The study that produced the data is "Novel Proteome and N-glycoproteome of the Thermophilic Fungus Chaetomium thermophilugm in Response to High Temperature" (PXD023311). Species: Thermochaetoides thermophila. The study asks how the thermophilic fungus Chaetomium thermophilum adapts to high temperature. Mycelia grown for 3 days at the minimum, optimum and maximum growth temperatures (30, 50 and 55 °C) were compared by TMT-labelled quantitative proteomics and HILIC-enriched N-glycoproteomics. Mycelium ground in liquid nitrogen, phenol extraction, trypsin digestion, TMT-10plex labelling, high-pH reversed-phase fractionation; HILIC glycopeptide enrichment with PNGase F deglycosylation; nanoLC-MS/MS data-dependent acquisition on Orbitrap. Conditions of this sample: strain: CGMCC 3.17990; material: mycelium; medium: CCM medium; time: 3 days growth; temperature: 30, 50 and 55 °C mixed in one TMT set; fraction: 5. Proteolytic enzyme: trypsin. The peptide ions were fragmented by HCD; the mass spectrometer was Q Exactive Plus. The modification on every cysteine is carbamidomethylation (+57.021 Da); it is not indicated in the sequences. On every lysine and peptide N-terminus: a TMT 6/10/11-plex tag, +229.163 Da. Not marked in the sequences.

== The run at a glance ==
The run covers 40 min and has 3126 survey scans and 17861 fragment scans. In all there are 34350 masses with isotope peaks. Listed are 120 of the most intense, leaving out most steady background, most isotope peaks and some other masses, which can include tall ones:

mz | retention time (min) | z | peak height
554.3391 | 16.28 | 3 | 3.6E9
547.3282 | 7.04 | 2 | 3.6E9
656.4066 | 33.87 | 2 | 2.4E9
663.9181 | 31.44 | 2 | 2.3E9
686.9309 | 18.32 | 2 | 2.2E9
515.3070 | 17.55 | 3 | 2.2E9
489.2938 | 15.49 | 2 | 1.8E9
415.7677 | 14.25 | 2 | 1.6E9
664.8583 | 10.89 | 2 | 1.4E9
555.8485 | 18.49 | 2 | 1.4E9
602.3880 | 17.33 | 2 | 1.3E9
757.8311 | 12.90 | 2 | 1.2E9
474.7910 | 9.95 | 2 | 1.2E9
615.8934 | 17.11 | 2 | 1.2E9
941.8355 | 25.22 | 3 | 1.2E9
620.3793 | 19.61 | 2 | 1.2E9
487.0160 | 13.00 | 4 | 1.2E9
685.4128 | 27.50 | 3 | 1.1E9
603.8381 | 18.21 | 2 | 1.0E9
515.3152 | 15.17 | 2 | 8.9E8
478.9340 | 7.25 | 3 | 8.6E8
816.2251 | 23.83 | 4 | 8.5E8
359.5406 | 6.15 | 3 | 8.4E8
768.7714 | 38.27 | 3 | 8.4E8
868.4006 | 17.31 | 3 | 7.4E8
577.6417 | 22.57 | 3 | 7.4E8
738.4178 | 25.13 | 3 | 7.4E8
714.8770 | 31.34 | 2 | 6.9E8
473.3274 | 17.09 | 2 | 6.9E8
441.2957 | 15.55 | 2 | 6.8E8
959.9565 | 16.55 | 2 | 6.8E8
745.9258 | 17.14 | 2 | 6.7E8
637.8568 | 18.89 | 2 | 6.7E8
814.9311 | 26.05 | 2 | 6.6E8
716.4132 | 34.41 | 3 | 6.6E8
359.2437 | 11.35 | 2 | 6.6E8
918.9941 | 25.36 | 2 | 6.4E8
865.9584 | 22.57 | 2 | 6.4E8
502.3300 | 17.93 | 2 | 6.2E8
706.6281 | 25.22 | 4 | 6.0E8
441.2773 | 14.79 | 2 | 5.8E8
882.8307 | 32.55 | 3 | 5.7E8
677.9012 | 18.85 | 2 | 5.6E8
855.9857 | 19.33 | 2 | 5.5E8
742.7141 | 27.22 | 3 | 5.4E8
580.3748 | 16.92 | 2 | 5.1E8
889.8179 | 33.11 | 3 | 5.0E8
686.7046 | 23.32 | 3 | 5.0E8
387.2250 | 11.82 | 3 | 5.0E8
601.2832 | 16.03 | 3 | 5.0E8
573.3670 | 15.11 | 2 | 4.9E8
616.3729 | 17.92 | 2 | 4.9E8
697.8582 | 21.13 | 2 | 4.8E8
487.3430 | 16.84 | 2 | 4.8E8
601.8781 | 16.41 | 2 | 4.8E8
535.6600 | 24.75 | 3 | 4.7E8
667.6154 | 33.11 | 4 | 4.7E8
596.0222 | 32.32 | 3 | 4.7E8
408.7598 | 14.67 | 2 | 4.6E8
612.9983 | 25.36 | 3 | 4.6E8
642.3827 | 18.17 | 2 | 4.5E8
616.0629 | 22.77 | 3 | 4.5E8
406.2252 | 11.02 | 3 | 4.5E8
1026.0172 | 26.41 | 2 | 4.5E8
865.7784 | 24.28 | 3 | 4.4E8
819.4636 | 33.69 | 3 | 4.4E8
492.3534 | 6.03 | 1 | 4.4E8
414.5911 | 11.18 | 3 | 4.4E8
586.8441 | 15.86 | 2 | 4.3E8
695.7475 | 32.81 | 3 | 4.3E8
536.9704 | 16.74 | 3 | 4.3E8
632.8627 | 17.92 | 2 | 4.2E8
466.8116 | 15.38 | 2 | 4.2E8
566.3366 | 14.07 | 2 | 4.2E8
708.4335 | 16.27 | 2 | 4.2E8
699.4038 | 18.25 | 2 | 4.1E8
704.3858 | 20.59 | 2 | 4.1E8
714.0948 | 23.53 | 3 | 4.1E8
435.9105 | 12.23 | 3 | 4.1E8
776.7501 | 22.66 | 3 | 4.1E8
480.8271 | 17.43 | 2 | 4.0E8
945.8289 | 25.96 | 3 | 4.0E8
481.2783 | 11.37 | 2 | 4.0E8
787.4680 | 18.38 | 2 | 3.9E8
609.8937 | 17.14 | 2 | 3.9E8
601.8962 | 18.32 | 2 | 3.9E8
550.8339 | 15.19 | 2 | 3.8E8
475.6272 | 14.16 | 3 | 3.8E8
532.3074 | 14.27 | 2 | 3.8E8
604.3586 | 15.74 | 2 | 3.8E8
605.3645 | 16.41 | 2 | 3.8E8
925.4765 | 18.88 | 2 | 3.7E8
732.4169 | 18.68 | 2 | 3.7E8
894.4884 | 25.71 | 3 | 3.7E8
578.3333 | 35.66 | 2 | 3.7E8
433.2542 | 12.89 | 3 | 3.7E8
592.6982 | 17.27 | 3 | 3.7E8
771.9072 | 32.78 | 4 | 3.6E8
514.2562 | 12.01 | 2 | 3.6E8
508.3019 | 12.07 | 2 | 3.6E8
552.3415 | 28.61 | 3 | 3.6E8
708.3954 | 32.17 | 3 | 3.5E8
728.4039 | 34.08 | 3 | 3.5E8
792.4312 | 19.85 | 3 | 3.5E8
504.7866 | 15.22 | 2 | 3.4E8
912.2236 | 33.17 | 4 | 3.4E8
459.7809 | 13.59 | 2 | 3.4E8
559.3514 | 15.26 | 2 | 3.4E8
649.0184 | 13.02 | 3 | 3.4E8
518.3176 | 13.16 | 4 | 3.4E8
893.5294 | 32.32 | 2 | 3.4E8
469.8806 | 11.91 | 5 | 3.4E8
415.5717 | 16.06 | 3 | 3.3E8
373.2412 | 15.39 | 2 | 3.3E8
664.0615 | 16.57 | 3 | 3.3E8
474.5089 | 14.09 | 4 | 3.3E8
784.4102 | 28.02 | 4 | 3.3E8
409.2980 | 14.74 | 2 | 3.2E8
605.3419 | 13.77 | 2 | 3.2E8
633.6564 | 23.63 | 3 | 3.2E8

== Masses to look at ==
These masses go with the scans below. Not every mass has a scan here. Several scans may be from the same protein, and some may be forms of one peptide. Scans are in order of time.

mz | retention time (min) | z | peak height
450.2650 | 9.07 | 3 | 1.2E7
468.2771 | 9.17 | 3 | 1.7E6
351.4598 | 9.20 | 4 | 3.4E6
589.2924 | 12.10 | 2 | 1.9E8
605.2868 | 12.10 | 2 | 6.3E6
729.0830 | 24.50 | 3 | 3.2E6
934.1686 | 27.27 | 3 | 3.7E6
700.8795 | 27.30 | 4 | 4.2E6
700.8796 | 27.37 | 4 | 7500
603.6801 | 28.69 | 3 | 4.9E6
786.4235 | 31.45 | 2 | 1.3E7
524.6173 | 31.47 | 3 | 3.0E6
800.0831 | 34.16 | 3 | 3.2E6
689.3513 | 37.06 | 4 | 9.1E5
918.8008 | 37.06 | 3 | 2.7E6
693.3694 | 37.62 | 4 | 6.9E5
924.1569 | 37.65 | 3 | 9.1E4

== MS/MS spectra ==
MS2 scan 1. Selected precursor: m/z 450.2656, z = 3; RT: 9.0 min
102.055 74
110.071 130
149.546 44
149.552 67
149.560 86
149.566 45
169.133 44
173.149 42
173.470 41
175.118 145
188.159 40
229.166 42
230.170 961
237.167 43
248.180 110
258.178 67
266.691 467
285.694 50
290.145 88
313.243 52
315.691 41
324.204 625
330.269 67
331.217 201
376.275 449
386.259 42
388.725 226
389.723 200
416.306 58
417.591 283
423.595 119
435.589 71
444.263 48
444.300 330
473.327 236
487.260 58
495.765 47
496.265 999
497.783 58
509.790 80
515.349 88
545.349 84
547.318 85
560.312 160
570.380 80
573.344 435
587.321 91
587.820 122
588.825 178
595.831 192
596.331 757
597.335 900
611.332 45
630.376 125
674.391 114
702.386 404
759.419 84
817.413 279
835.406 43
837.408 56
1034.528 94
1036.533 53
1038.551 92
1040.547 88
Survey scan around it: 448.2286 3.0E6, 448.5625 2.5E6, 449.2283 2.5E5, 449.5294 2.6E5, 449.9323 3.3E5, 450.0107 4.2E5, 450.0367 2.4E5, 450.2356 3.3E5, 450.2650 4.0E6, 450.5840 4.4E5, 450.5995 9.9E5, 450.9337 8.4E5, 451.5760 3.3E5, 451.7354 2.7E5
ID: TIEEDRK
P(correct): 0.99
Alternative assignments: -
Marked peaks:
230.170  intact tag
324.204  y3++
266.691  y2++
376.275  y1
573.344  b3
702.386  b4
444.300  b2
817.413  b5
388.725  y4++
331.217  b1
630.376  y3-NH3
674.391  a4
515.349  y2-NH3
759.419  y4-NH3
545.349  a3
509.790  y6++
102.055  immonium E
258.178  y2-NH3++
487.260  b6++
416.306  a2
444.263  prec-H2O+++
315.691  y3-NH3++

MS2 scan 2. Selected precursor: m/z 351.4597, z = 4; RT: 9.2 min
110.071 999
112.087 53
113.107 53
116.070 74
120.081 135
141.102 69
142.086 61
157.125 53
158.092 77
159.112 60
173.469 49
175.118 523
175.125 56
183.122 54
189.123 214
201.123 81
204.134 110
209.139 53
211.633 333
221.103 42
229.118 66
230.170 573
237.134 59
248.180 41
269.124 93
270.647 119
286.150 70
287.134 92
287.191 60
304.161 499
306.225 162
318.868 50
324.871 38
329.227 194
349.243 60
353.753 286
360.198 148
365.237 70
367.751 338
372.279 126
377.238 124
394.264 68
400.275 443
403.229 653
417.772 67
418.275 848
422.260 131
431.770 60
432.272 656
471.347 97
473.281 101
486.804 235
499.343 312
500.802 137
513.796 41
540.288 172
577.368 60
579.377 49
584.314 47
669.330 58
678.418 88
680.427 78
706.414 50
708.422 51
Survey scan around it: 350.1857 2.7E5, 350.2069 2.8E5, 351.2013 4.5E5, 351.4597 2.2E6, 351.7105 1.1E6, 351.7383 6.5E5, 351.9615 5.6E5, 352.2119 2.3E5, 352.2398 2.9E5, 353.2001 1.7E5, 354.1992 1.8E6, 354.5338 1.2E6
ID: FKEHVER
P(correct): 0.99
Alternative assignments: -
Marked peaks:
110.071  immonium H
432.272  b3++
403.229  y3
230.170  intact tag
175.118  y1
304.161  y2
367.751  b2++
540.288  y4
500.802  b4++
120.081  immonium F
377.238  b1
270.647  y4++
287.134  y2-NH3
201.123  internal-VE-CO
158.092  y1-NH3
286.150  y2-H2O
229.118  internal-VE
349.243  a1
237.134  internal-HV
669.330  y5
112.087  immonium R-NH3
209.139  internal-HV-CO
513.796  y6++

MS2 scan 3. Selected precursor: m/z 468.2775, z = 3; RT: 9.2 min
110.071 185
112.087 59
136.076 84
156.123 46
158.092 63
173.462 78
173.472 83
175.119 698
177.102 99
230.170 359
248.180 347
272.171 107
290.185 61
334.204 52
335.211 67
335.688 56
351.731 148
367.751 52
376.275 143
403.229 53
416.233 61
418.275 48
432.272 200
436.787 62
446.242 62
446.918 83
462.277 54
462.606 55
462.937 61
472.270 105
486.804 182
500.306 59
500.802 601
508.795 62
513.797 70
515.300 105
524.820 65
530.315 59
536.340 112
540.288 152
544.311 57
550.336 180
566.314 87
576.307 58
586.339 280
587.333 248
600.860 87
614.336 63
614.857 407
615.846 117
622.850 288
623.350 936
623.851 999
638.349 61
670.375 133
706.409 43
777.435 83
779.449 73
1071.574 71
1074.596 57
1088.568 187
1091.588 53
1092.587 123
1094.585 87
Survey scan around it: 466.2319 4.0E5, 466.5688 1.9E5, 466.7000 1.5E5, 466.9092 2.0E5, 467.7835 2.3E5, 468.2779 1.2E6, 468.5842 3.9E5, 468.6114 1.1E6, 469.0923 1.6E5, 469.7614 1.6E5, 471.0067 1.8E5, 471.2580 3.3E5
Same neutral mass as scan 2, at another charge and at about the same time. Shared peaks include that scan's b2++, b3++, b4++, y1, y3, y4 and y6++.
ID: FKEHVER
P(correct): 0.99
Alternative assignments: -
Marked peaks:
175.119  y1
500.802  b4++
614.857  b6++
230.170  intact tag
432.272  b3++
110.071  immonium H
550.336  b5++
540.288  y4
513.797  y6++
158.092  y1-NH3
462.937  prec-NH3+++ iso1
112.087  immonium R-NH3
462.606  prec-NH3+++
462.277  prec-H2O+++
403.229  y3
367.751  b2++

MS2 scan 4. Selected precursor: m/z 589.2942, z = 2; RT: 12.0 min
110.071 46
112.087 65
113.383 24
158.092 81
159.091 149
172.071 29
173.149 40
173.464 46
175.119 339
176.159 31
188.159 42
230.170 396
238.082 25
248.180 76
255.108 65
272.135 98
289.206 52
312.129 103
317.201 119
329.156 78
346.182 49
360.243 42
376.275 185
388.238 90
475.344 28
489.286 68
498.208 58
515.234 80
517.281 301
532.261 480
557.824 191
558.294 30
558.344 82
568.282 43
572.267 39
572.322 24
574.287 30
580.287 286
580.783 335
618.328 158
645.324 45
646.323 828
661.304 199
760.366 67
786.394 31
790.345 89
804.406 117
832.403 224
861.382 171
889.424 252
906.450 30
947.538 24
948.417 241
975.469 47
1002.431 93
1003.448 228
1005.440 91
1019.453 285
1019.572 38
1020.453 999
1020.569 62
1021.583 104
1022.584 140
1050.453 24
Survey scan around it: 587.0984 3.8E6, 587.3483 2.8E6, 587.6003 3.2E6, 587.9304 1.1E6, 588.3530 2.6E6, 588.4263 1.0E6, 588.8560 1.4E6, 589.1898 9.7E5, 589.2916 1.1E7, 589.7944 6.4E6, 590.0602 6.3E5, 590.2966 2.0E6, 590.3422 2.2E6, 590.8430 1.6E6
ID: SAEEWGNR
P(correct): 0.99
Alternative assignments: -
Marked peaks:
646.323  b4
532.261  y4
230.170  intact tag
175.119  y1
580.783  prec-NH3++
517.281  b3
580.287  prec-H2O++
889.424  b6
832.403  b5
661.304  y5
861.382  y7
618.328  a4
159.091  immonium W
317.201  b1
804.406  a5
272.135  y2-NH3
388.238  b2
790.345  y6
158.092  y1-NH3
515.234  y4-NH3
329.156  y3-NH3
489.286  a3
112.087  immonium R-NH3
289.206  a1
346.182  y3
360.243  a2
172.071  internal-GN

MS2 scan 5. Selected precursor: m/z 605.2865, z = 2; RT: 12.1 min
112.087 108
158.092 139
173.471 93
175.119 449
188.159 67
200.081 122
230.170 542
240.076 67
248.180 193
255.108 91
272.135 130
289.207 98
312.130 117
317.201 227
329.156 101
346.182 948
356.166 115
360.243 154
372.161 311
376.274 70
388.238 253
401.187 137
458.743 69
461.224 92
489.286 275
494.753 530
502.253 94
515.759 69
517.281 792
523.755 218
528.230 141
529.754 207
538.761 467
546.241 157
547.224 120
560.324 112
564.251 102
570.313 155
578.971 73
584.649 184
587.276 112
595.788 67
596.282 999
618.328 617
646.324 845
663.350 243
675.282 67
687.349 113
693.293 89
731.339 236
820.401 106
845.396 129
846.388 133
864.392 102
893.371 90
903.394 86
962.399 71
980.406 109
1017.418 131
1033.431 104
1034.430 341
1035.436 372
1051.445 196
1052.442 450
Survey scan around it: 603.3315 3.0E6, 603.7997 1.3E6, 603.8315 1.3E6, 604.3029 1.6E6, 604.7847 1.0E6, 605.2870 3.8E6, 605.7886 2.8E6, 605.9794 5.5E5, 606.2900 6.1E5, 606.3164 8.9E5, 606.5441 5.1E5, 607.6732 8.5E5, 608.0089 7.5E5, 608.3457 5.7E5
Compared with scan 4, this peptide measures about 31.98 Da heavier. Shared peaks include scan 4's b1, b2, b3, b4, y1 and y3. Shifted by that mass: scan 4's b5 to 864.392, y4 to 564.251, y5 to 693.293, y7 to 893.371.
ID: SAEEW(diox)GNR
P(correct): 0.90
Alternative assignments: -
Marked peaks:
596.282  prec-H2O++
346.182  y3
646.324  b4
517.281  b3
618.328  a4
230.170  intact tag
175.119  y1
489.286  a3
388.238  b2
317.201  b1
546.241  y4-H2O
360.243  a2
158.092  y1-NH3
846.388  b5-H2O
272.135  y2-NH3
547.224  y4-NH3
112.087  immonium R-NH3
564.251  y4
864.392  b5
329.156  y3-NH3
289.207  a1
893.371  y7
693.293  y5
903.394  b6-H2O
675.282  y5-H2O

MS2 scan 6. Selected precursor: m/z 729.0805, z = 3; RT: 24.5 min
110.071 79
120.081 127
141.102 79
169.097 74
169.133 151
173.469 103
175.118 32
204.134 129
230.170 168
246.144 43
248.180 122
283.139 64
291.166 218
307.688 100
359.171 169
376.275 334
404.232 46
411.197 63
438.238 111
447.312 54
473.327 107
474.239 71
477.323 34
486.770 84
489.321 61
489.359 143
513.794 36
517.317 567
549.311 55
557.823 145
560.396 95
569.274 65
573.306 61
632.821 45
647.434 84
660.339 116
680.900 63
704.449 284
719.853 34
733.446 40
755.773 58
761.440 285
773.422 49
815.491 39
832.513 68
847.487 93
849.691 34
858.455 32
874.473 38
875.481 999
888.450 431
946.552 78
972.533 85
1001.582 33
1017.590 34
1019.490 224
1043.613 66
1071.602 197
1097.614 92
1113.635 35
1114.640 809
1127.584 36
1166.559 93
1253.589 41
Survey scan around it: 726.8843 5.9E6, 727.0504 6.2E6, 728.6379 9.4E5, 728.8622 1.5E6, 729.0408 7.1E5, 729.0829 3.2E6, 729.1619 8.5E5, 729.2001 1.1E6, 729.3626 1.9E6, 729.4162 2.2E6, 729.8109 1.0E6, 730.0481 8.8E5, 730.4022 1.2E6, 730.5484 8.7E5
ID: SSLPFNPVPANQGSAIK
P(correct): 0.99
Alternative assignments: -
Marked peaks:
875.481  b6
1114.640  y9
517.317  b3
376.275  y1
761.440  b5
704.449  y5
1071.602  b8
359.171  internal-PFN
230.170  intact tag
557.823  y9++
489.359  y2
120.081  immonium F
560.396  y3
847.487  a6
1097.614  y9-NH3
972.533  b7
647.434  y4
141.102  internal-PA-CO
946.552  y7
169.097  internal-PA
832.513  y6
1043.613  a8
283.139  internal-PAN
411.197  internal-PANQ
489.321  a3
549.311  y9-NH3++
404.232  b2
733.446  a5
1017.590  y8
858.455  b6-NH3

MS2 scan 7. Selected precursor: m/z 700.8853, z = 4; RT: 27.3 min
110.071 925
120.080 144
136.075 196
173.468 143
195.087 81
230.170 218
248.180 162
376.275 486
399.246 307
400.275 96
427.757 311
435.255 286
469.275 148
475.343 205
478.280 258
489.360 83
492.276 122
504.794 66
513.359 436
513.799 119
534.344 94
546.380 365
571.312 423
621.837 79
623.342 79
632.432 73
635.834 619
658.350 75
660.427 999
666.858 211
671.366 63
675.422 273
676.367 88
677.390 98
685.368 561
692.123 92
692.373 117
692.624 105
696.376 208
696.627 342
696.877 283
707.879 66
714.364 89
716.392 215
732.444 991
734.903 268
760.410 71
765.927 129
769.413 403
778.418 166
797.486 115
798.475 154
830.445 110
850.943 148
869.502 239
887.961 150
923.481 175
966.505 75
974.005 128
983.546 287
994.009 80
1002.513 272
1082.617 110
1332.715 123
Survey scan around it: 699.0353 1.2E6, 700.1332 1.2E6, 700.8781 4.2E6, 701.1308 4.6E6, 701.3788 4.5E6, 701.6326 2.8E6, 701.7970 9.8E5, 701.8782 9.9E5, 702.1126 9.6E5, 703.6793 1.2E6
ID: VALFHGTADEVVSYVNHGEAVK
P(correct): 0.90
Alternative assignments: -
Marked peaks:
660.427  b4
732.444  y5
110.071  immonium H
635.834  b10++
685.368  b11++
376.275  y1
513.359  b3
571.312  b9++
769.413  b13-H2O++
546.380  y3
696.627  prec-NH3++++
427.757  b6++
399.246  b5++
983.546  y7
435.255  y6++
696.877  prec-NH3++++ iso1
675.422  y4
1002.513  y17++
734.903  b12++
478.280  b7++
869.502  y6
230.170  intact tag
716.392  y11++
666.858  y10++
696.376  prec-H2O++++
475.343  y2
136.075  immonium Y
923.481  y15++
778.418  b13++
887.961  y14++
850.943  b14-H2O++
469.275  b7-H2O++
120.080  immonium F
765.927  y12++
974.005  y16++
1332.715  y10
492.276  y7++
513.799  b8++
797.486  b5
1082.617  y8
830.445  y13++
400.275  b2
714.364  y18+++
676.367  b11-H2O++
195.087  internal-HG
994.009  y17-NH3++
623.342  y9++
966.505  b16++
658.350  y10-NH3++
632.432  a4
504.794  b8-H2O++
707.879  y11-NH3++

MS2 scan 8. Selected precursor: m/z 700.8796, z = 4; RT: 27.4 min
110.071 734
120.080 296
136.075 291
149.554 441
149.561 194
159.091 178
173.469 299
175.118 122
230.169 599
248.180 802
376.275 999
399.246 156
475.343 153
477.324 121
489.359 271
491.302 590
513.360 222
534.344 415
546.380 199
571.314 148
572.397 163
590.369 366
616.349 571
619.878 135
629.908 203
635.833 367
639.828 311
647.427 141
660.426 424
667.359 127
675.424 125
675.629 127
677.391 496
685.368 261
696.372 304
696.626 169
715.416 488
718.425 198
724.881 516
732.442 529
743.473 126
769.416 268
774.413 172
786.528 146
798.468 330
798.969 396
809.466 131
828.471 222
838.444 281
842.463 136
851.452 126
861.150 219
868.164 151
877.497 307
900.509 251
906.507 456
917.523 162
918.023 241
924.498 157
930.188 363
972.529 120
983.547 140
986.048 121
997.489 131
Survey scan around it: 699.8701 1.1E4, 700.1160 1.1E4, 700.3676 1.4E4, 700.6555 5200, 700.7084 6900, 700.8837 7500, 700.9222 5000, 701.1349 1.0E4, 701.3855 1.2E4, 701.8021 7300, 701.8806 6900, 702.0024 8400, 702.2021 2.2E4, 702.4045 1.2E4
The same precursor as scan 7 and at about the same time. The peaks in common include scan 7's b10++, b11++, y1, y2, y3, y4, y5 and y7.
ID: VALFHGTADEVVSYVNHGEAVK
P(correct): 0.99
Alternative assignments: -
Marked peaks:
376.275  y1
110.071  immonium H
230.169  intact tag
732.442  y5
715.416  y5-NH3
660.426  b4
635.833  b10++
696.372  prec-H2O++++
120.080  immonium F
136.075  immonium Y
769.416  b13-H2O++
685.368  b11++
513.360  b3
546.380  y3
696.626  prec-NH3++++
399.246  b5++
475.343  y2
571.314  b9++
983.547  y7
675.424  y4

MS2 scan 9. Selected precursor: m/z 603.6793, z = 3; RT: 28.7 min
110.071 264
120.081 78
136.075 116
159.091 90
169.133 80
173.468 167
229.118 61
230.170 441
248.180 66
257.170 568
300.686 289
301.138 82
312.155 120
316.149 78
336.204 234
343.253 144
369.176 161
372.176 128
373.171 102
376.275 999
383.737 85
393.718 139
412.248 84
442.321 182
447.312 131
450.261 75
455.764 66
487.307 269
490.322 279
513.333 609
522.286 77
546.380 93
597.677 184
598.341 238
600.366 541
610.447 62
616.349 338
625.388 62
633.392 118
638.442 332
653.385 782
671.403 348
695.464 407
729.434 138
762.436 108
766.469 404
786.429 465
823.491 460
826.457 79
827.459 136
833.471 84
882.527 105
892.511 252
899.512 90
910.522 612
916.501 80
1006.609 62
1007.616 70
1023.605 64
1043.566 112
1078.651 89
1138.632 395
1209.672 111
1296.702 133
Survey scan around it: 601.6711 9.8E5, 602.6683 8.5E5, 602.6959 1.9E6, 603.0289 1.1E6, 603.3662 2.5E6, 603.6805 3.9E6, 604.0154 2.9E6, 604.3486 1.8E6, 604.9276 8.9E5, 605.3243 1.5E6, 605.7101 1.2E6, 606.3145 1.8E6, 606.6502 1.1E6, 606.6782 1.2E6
ID: LFYLGSLDASHK
P(correct): 0.99
Alternative assignments: -
Marked peaks:
376.275  y1
653.385  b3
910.522  b6
513.333  y2
257.170  y2++
600.366  y3
786.429  y5
823.491  b5
230.170  intact tag
766.469  b4
1138.632  b8
671.403  y4
300.686  y3++
490.322  b2
110.071  immonium H
892.511  b6-H2O
336.204  y4++
597.677  prec-H2O+++
343.253  b1
393.718  y5++
1296.702  b10
136.075  immonium Y
1043.566  y8
1209.672  b9
882.527  a6
373.171  internal-GSLD
899.512  y6
316.149  internal-SLD
120.081  immonium F
522.286  y8++
450.261  y6++
1023.605  b7
625.388  a3
229.118  internal-LD

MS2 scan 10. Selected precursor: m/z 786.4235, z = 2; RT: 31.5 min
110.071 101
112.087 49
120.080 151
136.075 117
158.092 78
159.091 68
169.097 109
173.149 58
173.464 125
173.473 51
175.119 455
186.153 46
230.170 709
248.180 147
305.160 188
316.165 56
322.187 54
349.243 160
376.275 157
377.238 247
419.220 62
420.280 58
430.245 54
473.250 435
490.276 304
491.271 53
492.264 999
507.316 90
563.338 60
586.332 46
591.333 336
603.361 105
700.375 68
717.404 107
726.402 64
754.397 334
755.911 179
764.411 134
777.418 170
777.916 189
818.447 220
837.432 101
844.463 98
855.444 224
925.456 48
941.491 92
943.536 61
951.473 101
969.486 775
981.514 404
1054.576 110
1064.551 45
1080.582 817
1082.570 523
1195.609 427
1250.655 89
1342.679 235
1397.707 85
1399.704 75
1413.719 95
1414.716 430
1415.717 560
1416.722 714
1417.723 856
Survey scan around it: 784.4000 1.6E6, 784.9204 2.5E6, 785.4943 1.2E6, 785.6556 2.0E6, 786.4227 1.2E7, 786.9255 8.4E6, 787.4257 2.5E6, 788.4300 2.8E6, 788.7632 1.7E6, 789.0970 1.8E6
ID: FDVYTNLPAFR
P(correct): 0.99
Alternative assignments: -
Marked peaks:
492.264  b2
1080.582  y9
969.486  b6
230.170  intact tag
1082.570  b7
175.119  y1
473.250  y4-NH3
1195.609  y10
981.514  y8
591.333  b3
754.397  b4
490.276  y4
377.238  b1
855.444  b5
818.447  y7
777.916  prec-NH3++
305.160  y2-NH3
777.418  prec-H2O++
349.243  a1
120.080  immonium F
136.075  immonium Y
1054.576  a7
169.097  internal-PA
717.404  y6
603.361  y5
951.473  b6-H2O
837.432  b5-H2O
941.491  a6
1250.655  b9
158.092  y1-NH3
700.375  y6-NH3
726.402  a4
563.338  a3
316.165  internal-PAF
322.187  y2
112.087  immonium R-NH3
586.332  y5-NH3
1064.551  b7-H2O

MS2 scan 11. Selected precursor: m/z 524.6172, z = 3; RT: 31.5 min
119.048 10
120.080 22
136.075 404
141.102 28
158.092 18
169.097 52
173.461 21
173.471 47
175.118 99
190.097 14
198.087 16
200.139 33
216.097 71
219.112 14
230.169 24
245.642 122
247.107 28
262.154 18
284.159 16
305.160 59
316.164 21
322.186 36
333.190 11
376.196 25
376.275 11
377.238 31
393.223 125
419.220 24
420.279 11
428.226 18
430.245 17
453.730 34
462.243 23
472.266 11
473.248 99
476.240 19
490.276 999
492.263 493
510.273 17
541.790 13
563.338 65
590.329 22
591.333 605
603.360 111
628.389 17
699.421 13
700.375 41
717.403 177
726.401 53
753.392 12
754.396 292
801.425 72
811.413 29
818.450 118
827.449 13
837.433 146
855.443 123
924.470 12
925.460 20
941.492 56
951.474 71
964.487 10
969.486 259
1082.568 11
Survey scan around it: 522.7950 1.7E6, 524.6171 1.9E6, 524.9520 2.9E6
Same neutral mass as scan 10, at another charge and at about the same time. Shared peaks include scan 10's b6, b7, y1, y2, y4, y5, y6 and y7.
ID: FDVYTNLPAFR
P(correct): 0.99
Alternative assignments: -
Marked peaks:
490.276  y4
591.333  b3
492.263  b2
136.075  immonium Y
754.396  b4
969.486  b6
717.403  y6
837.433  b5-H2O
393.223  y3
855.443  b5
245.642  y4++
818.450  y7
603.360  y5
473.248  y4-NH3
175.118  y1
801.425  y7-NH3
951.474  b6-H2O
216.097  internal-TN
563.338  a3
305.160  y2-NH3
941.492  a6
726.401  a4
169.097  internal-PA
700.375  y6-NH3
322.186  y2
377.238  b1
141.102  internal-PA-CO
376.196  y3-NH3
230.169  intact tag
120.080  immonium F
316.164  internal-PAF
158.092  y1-NH3
198.087  internal-TN-H2O
219.112  internal-AF
827.449  a5
472.266  y4-H2O
1082.568  b7
964.487  y8-NH3

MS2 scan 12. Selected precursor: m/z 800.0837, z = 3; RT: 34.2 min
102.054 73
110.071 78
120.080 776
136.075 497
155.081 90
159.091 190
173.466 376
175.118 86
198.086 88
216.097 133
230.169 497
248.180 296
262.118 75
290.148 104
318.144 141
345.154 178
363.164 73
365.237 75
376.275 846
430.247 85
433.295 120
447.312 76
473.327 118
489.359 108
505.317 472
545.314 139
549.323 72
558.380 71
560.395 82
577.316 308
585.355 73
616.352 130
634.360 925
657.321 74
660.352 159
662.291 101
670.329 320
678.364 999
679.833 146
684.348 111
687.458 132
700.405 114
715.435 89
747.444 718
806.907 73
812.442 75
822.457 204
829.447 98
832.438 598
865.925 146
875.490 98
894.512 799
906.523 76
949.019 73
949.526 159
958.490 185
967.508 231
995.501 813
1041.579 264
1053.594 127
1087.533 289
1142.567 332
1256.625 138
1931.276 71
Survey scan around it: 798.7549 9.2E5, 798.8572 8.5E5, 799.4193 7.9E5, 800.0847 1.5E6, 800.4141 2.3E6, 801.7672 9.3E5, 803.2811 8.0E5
ID: EAFTPGYFNTFFIEEK
P(correct): 0.99
Alternative assignments: -
Marked peaks:
678.364  b4
634.360  y3
376.275  y1
995.501  b7
894.512  y5
120.080  immonium F
747.444  y4
832.438  b6
230.169  intact tag
136.075  immonium Y
505.317  y2
1142.567  b8
577.316  b3
1041.579  y6
967.508  a7
345.154  internal-FNT-H2O
660.352  b4-H2O
318.144  internal-PGY
216.097  internal-NT
616.352  y3-H2O
155.081  internal-PG
198.086  internal-NT-H2O
430.247  b2
262.118  internal-FN
363.164  internal-FNT
102.054  immonium E
549.323  a3

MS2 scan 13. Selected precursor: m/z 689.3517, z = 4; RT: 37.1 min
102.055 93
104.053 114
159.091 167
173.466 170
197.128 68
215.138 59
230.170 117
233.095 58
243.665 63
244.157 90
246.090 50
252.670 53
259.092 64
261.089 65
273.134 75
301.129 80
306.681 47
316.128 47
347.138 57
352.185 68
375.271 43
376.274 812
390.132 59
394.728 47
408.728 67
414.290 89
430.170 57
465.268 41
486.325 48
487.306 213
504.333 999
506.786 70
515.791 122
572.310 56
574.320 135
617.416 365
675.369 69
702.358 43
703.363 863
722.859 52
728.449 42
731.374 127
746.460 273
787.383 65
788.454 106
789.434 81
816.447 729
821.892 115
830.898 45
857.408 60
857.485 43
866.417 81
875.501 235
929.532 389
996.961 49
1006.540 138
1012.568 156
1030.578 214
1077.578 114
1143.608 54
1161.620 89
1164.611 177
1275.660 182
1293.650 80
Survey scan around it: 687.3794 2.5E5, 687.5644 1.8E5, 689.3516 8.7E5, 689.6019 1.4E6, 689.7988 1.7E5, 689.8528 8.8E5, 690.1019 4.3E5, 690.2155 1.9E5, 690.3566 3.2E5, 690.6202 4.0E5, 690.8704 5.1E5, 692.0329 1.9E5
ID: LACEILTMNWESAMEELQK
P(correct): 0.99
Alternative assignments: -
Marked peaks:
504.333  y2
703.363  b4
376.274  y1
816.447  b5
929.532  b6
617.416  y3
746.460  y4
875.501  y5
1030.578  b7
487.306  y2-NH3
1275.660  b9
1164.611  y8
159.091  immonium W
1012.568  b7-H2O
1006.540  y6
574.320  b3
230.170  intact tag
1077.578  y7
104.053  immonium M
788.454  a5
102.055  immonium E
244.157  y2-NH3++
1161.620  b8
414.290  b2
1293.650  y9
301.129  internal-NW
273.134  internal-NW-CO
675.369  a4
197.128  internal-LT-H2O
261.089  internal-ME
259.092  internal-EE
390.132  internal-MEE
215.138  internal-LT
233.095  internal-TM
347.138  internal-TMN
430.170  internal-NWE
1143.608  b8-H2O
252.670  y2++
246.090  internal-MN
486.325  y2-H2O
316.128  internal-WE
857.485  y5-H2O
728.449  y4-H2O

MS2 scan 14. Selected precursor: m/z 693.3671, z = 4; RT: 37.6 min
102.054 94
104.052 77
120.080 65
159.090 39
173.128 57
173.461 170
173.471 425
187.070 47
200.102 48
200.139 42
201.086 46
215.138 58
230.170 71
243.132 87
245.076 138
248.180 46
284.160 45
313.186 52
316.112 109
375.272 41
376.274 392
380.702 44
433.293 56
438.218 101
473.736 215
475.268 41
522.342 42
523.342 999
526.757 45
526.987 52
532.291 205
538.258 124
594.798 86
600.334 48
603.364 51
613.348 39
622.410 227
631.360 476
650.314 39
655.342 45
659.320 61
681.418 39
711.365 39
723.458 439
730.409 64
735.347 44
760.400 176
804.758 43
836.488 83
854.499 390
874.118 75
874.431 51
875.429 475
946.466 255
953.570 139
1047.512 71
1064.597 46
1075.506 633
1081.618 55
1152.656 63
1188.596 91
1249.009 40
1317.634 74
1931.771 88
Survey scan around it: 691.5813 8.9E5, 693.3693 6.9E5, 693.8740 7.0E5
ID: SGTGVEDAELESTLAQVMTVFK
P(correct): 0.99
Alternative assignments: -
Marked peaks:
523.342  y2
1075.506  b9
631.360  b5
875.429  b7
723.458  y4
376.274  y1
854.499  y5
946.466  b8
622.410  y3
532.291  b4
760.400  b6
953.570  y6
245.076  internal-ED
316.112  internal-EDA
102.054  immonium E
1188.596  b10
243.132  internal-EL
836.488  y5-H2O
104.052  immonium M
1317.634  b11
1047.512  a9
230.170  intact tag
120.080  immonium F
1152.656  y8
215.138  internal-TL
1081.618  y7
313.186  internal-LAQ
603.364  a5
200.102  internal-AQ
187.070  internal-DA
201.086  internal-AE
1064.597  y7-NH3
475.268  b3
613.348  b5-H2O

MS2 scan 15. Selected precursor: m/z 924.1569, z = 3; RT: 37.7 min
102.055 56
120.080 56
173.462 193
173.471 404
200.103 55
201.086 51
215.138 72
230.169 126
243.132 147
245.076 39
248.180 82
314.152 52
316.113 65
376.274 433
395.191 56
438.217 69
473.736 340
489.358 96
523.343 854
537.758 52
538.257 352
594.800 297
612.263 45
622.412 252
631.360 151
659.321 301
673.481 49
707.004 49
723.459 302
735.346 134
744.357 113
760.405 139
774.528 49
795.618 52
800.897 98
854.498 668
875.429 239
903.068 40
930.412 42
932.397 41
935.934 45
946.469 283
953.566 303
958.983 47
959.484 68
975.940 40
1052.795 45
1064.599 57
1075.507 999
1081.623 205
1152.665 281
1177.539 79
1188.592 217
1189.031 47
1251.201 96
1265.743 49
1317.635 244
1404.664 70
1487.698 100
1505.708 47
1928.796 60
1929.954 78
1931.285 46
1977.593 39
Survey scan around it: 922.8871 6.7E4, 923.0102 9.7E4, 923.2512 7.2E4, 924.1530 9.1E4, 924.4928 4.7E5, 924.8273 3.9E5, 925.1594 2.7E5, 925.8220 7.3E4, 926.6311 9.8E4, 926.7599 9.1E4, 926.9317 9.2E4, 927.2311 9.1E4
The same neutral mass as scan 14, at another charge and at about the same time. The peaks in common include scan 14's y1, y2, y3, y4, y5, y6, y7 and y8.
ID: SGTGVEDAELESTLAQVMTVFK
P(correct): 0.99
Alternative assignments: -
Marked peaks:
1075.507  b9
523.343  y2
854.498  y5
376.274  y1
953.566  y6
723.459  y4
946.469  b8
1152.665  y8
622.412  y3
1317.635  b11
875.429  b7
1188.592  b10
1081.623  y7
631.360  b5
243.132  internal-EL
760.405  b6
230.169  intact tag
1487.698  b13-H2O
215.138  internal-TL
1404.664  b12
316.113  internal-EDA
1064.599  y7-NH3
120.080  immonium F
102.055  immonium E
200.103  internal-AQ
201.086  internal-AE
1265.743  y9
1505.708  b13
245.076  internal-ED

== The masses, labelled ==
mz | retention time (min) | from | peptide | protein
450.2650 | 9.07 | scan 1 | TIEEDRK | Cullin-1 (G0S3W8)
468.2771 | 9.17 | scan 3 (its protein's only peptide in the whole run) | FKEHVER | GTPase-like protein (G0S9R9) (rests on one peptide)
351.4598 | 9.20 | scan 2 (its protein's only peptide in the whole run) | FKEHVER | GTPase-like protein (G0S9R9) (rests on one peptide)
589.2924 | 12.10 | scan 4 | SAEEWGNR | Carboxylic ester hydrolase (G0S349)
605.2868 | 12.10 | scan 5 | SAEEW(diox)GNR | Carboxylic ester hydrolase (G0S349)
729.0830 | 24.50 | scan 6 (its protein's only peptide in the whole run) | SSLPFNPVPANQGSAIK | Ureidoglycolate hydrolase-like protein (G0S9L7) (rests on one peptide)
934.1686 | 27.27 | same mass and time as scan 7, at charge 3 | VALFHGTADEVVSYVNHGEAVK | Carboxylic ester hydrolase (G0S349)
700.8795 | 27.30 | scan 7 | VALFHGTADEVVSYVNHGEAVK | Carboxylic ester hydrolase (G0S349)
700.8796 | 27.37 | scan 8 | VALFHGTADEVVSYVNHGEAVK | Carboxylic ester hydrolase (G0S349)
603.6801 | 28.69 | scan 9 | LFYLGSLDASHK | Vacuolar protein sorting-associated protein 17 (G0S876)
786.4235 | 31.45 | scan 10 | FDVYTNLPAFR | Vacuolar protein sorting-associated protein 17 (G0S876)
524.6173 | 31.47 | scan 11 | FDVYTNLPAFR | Vacuolar protein sorting-associated protein 17 (G0S876)
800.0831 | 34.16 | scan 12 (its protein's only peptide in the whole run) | EAFTPGYFNTFFIEEK | non-specific serine/threonine protein kinase (G0S2P3) (rests on one peptide)
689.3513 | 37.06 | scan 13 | LACEILTMNWESAMEELQK | INT6
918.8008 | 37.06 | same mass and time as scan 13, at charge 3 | LACEILTMNWESAMEELQK | INT6
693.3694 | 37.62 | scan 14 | SGTGVEDAELESTLAQVMTVFK | Cullin-1 (G0S3W8)
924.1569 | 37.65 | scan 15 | SGTGVEDAELESTLAQVMTVFK | Cullin-1 (G0S3W8)

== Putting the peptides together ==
- Scans 1, 14 and 15: 2 peptides of Cullin-1 (CTHT_0039150, G0S3W8, Chaetomium thermophilum). These scans cover residues 425-446 and 693-699 of its 765 residues.
- Scans 4, 5, 7 and 8: 2 peptides of Carboxylic ester hydrolase (CTHT_0019650, G0S349, Chaetomium thermophilum). These scans cover residues 193-200 and 215-236 of its 395 residues.
- Scans 9, 10 and 11: 2 peptides of Vacuolar protein sorting-associated protein 17 (CTHT_0037840, G0S876, Chaetomium thermophilum). These scans cover residues 183-193 and 317-328 of its 643 residues.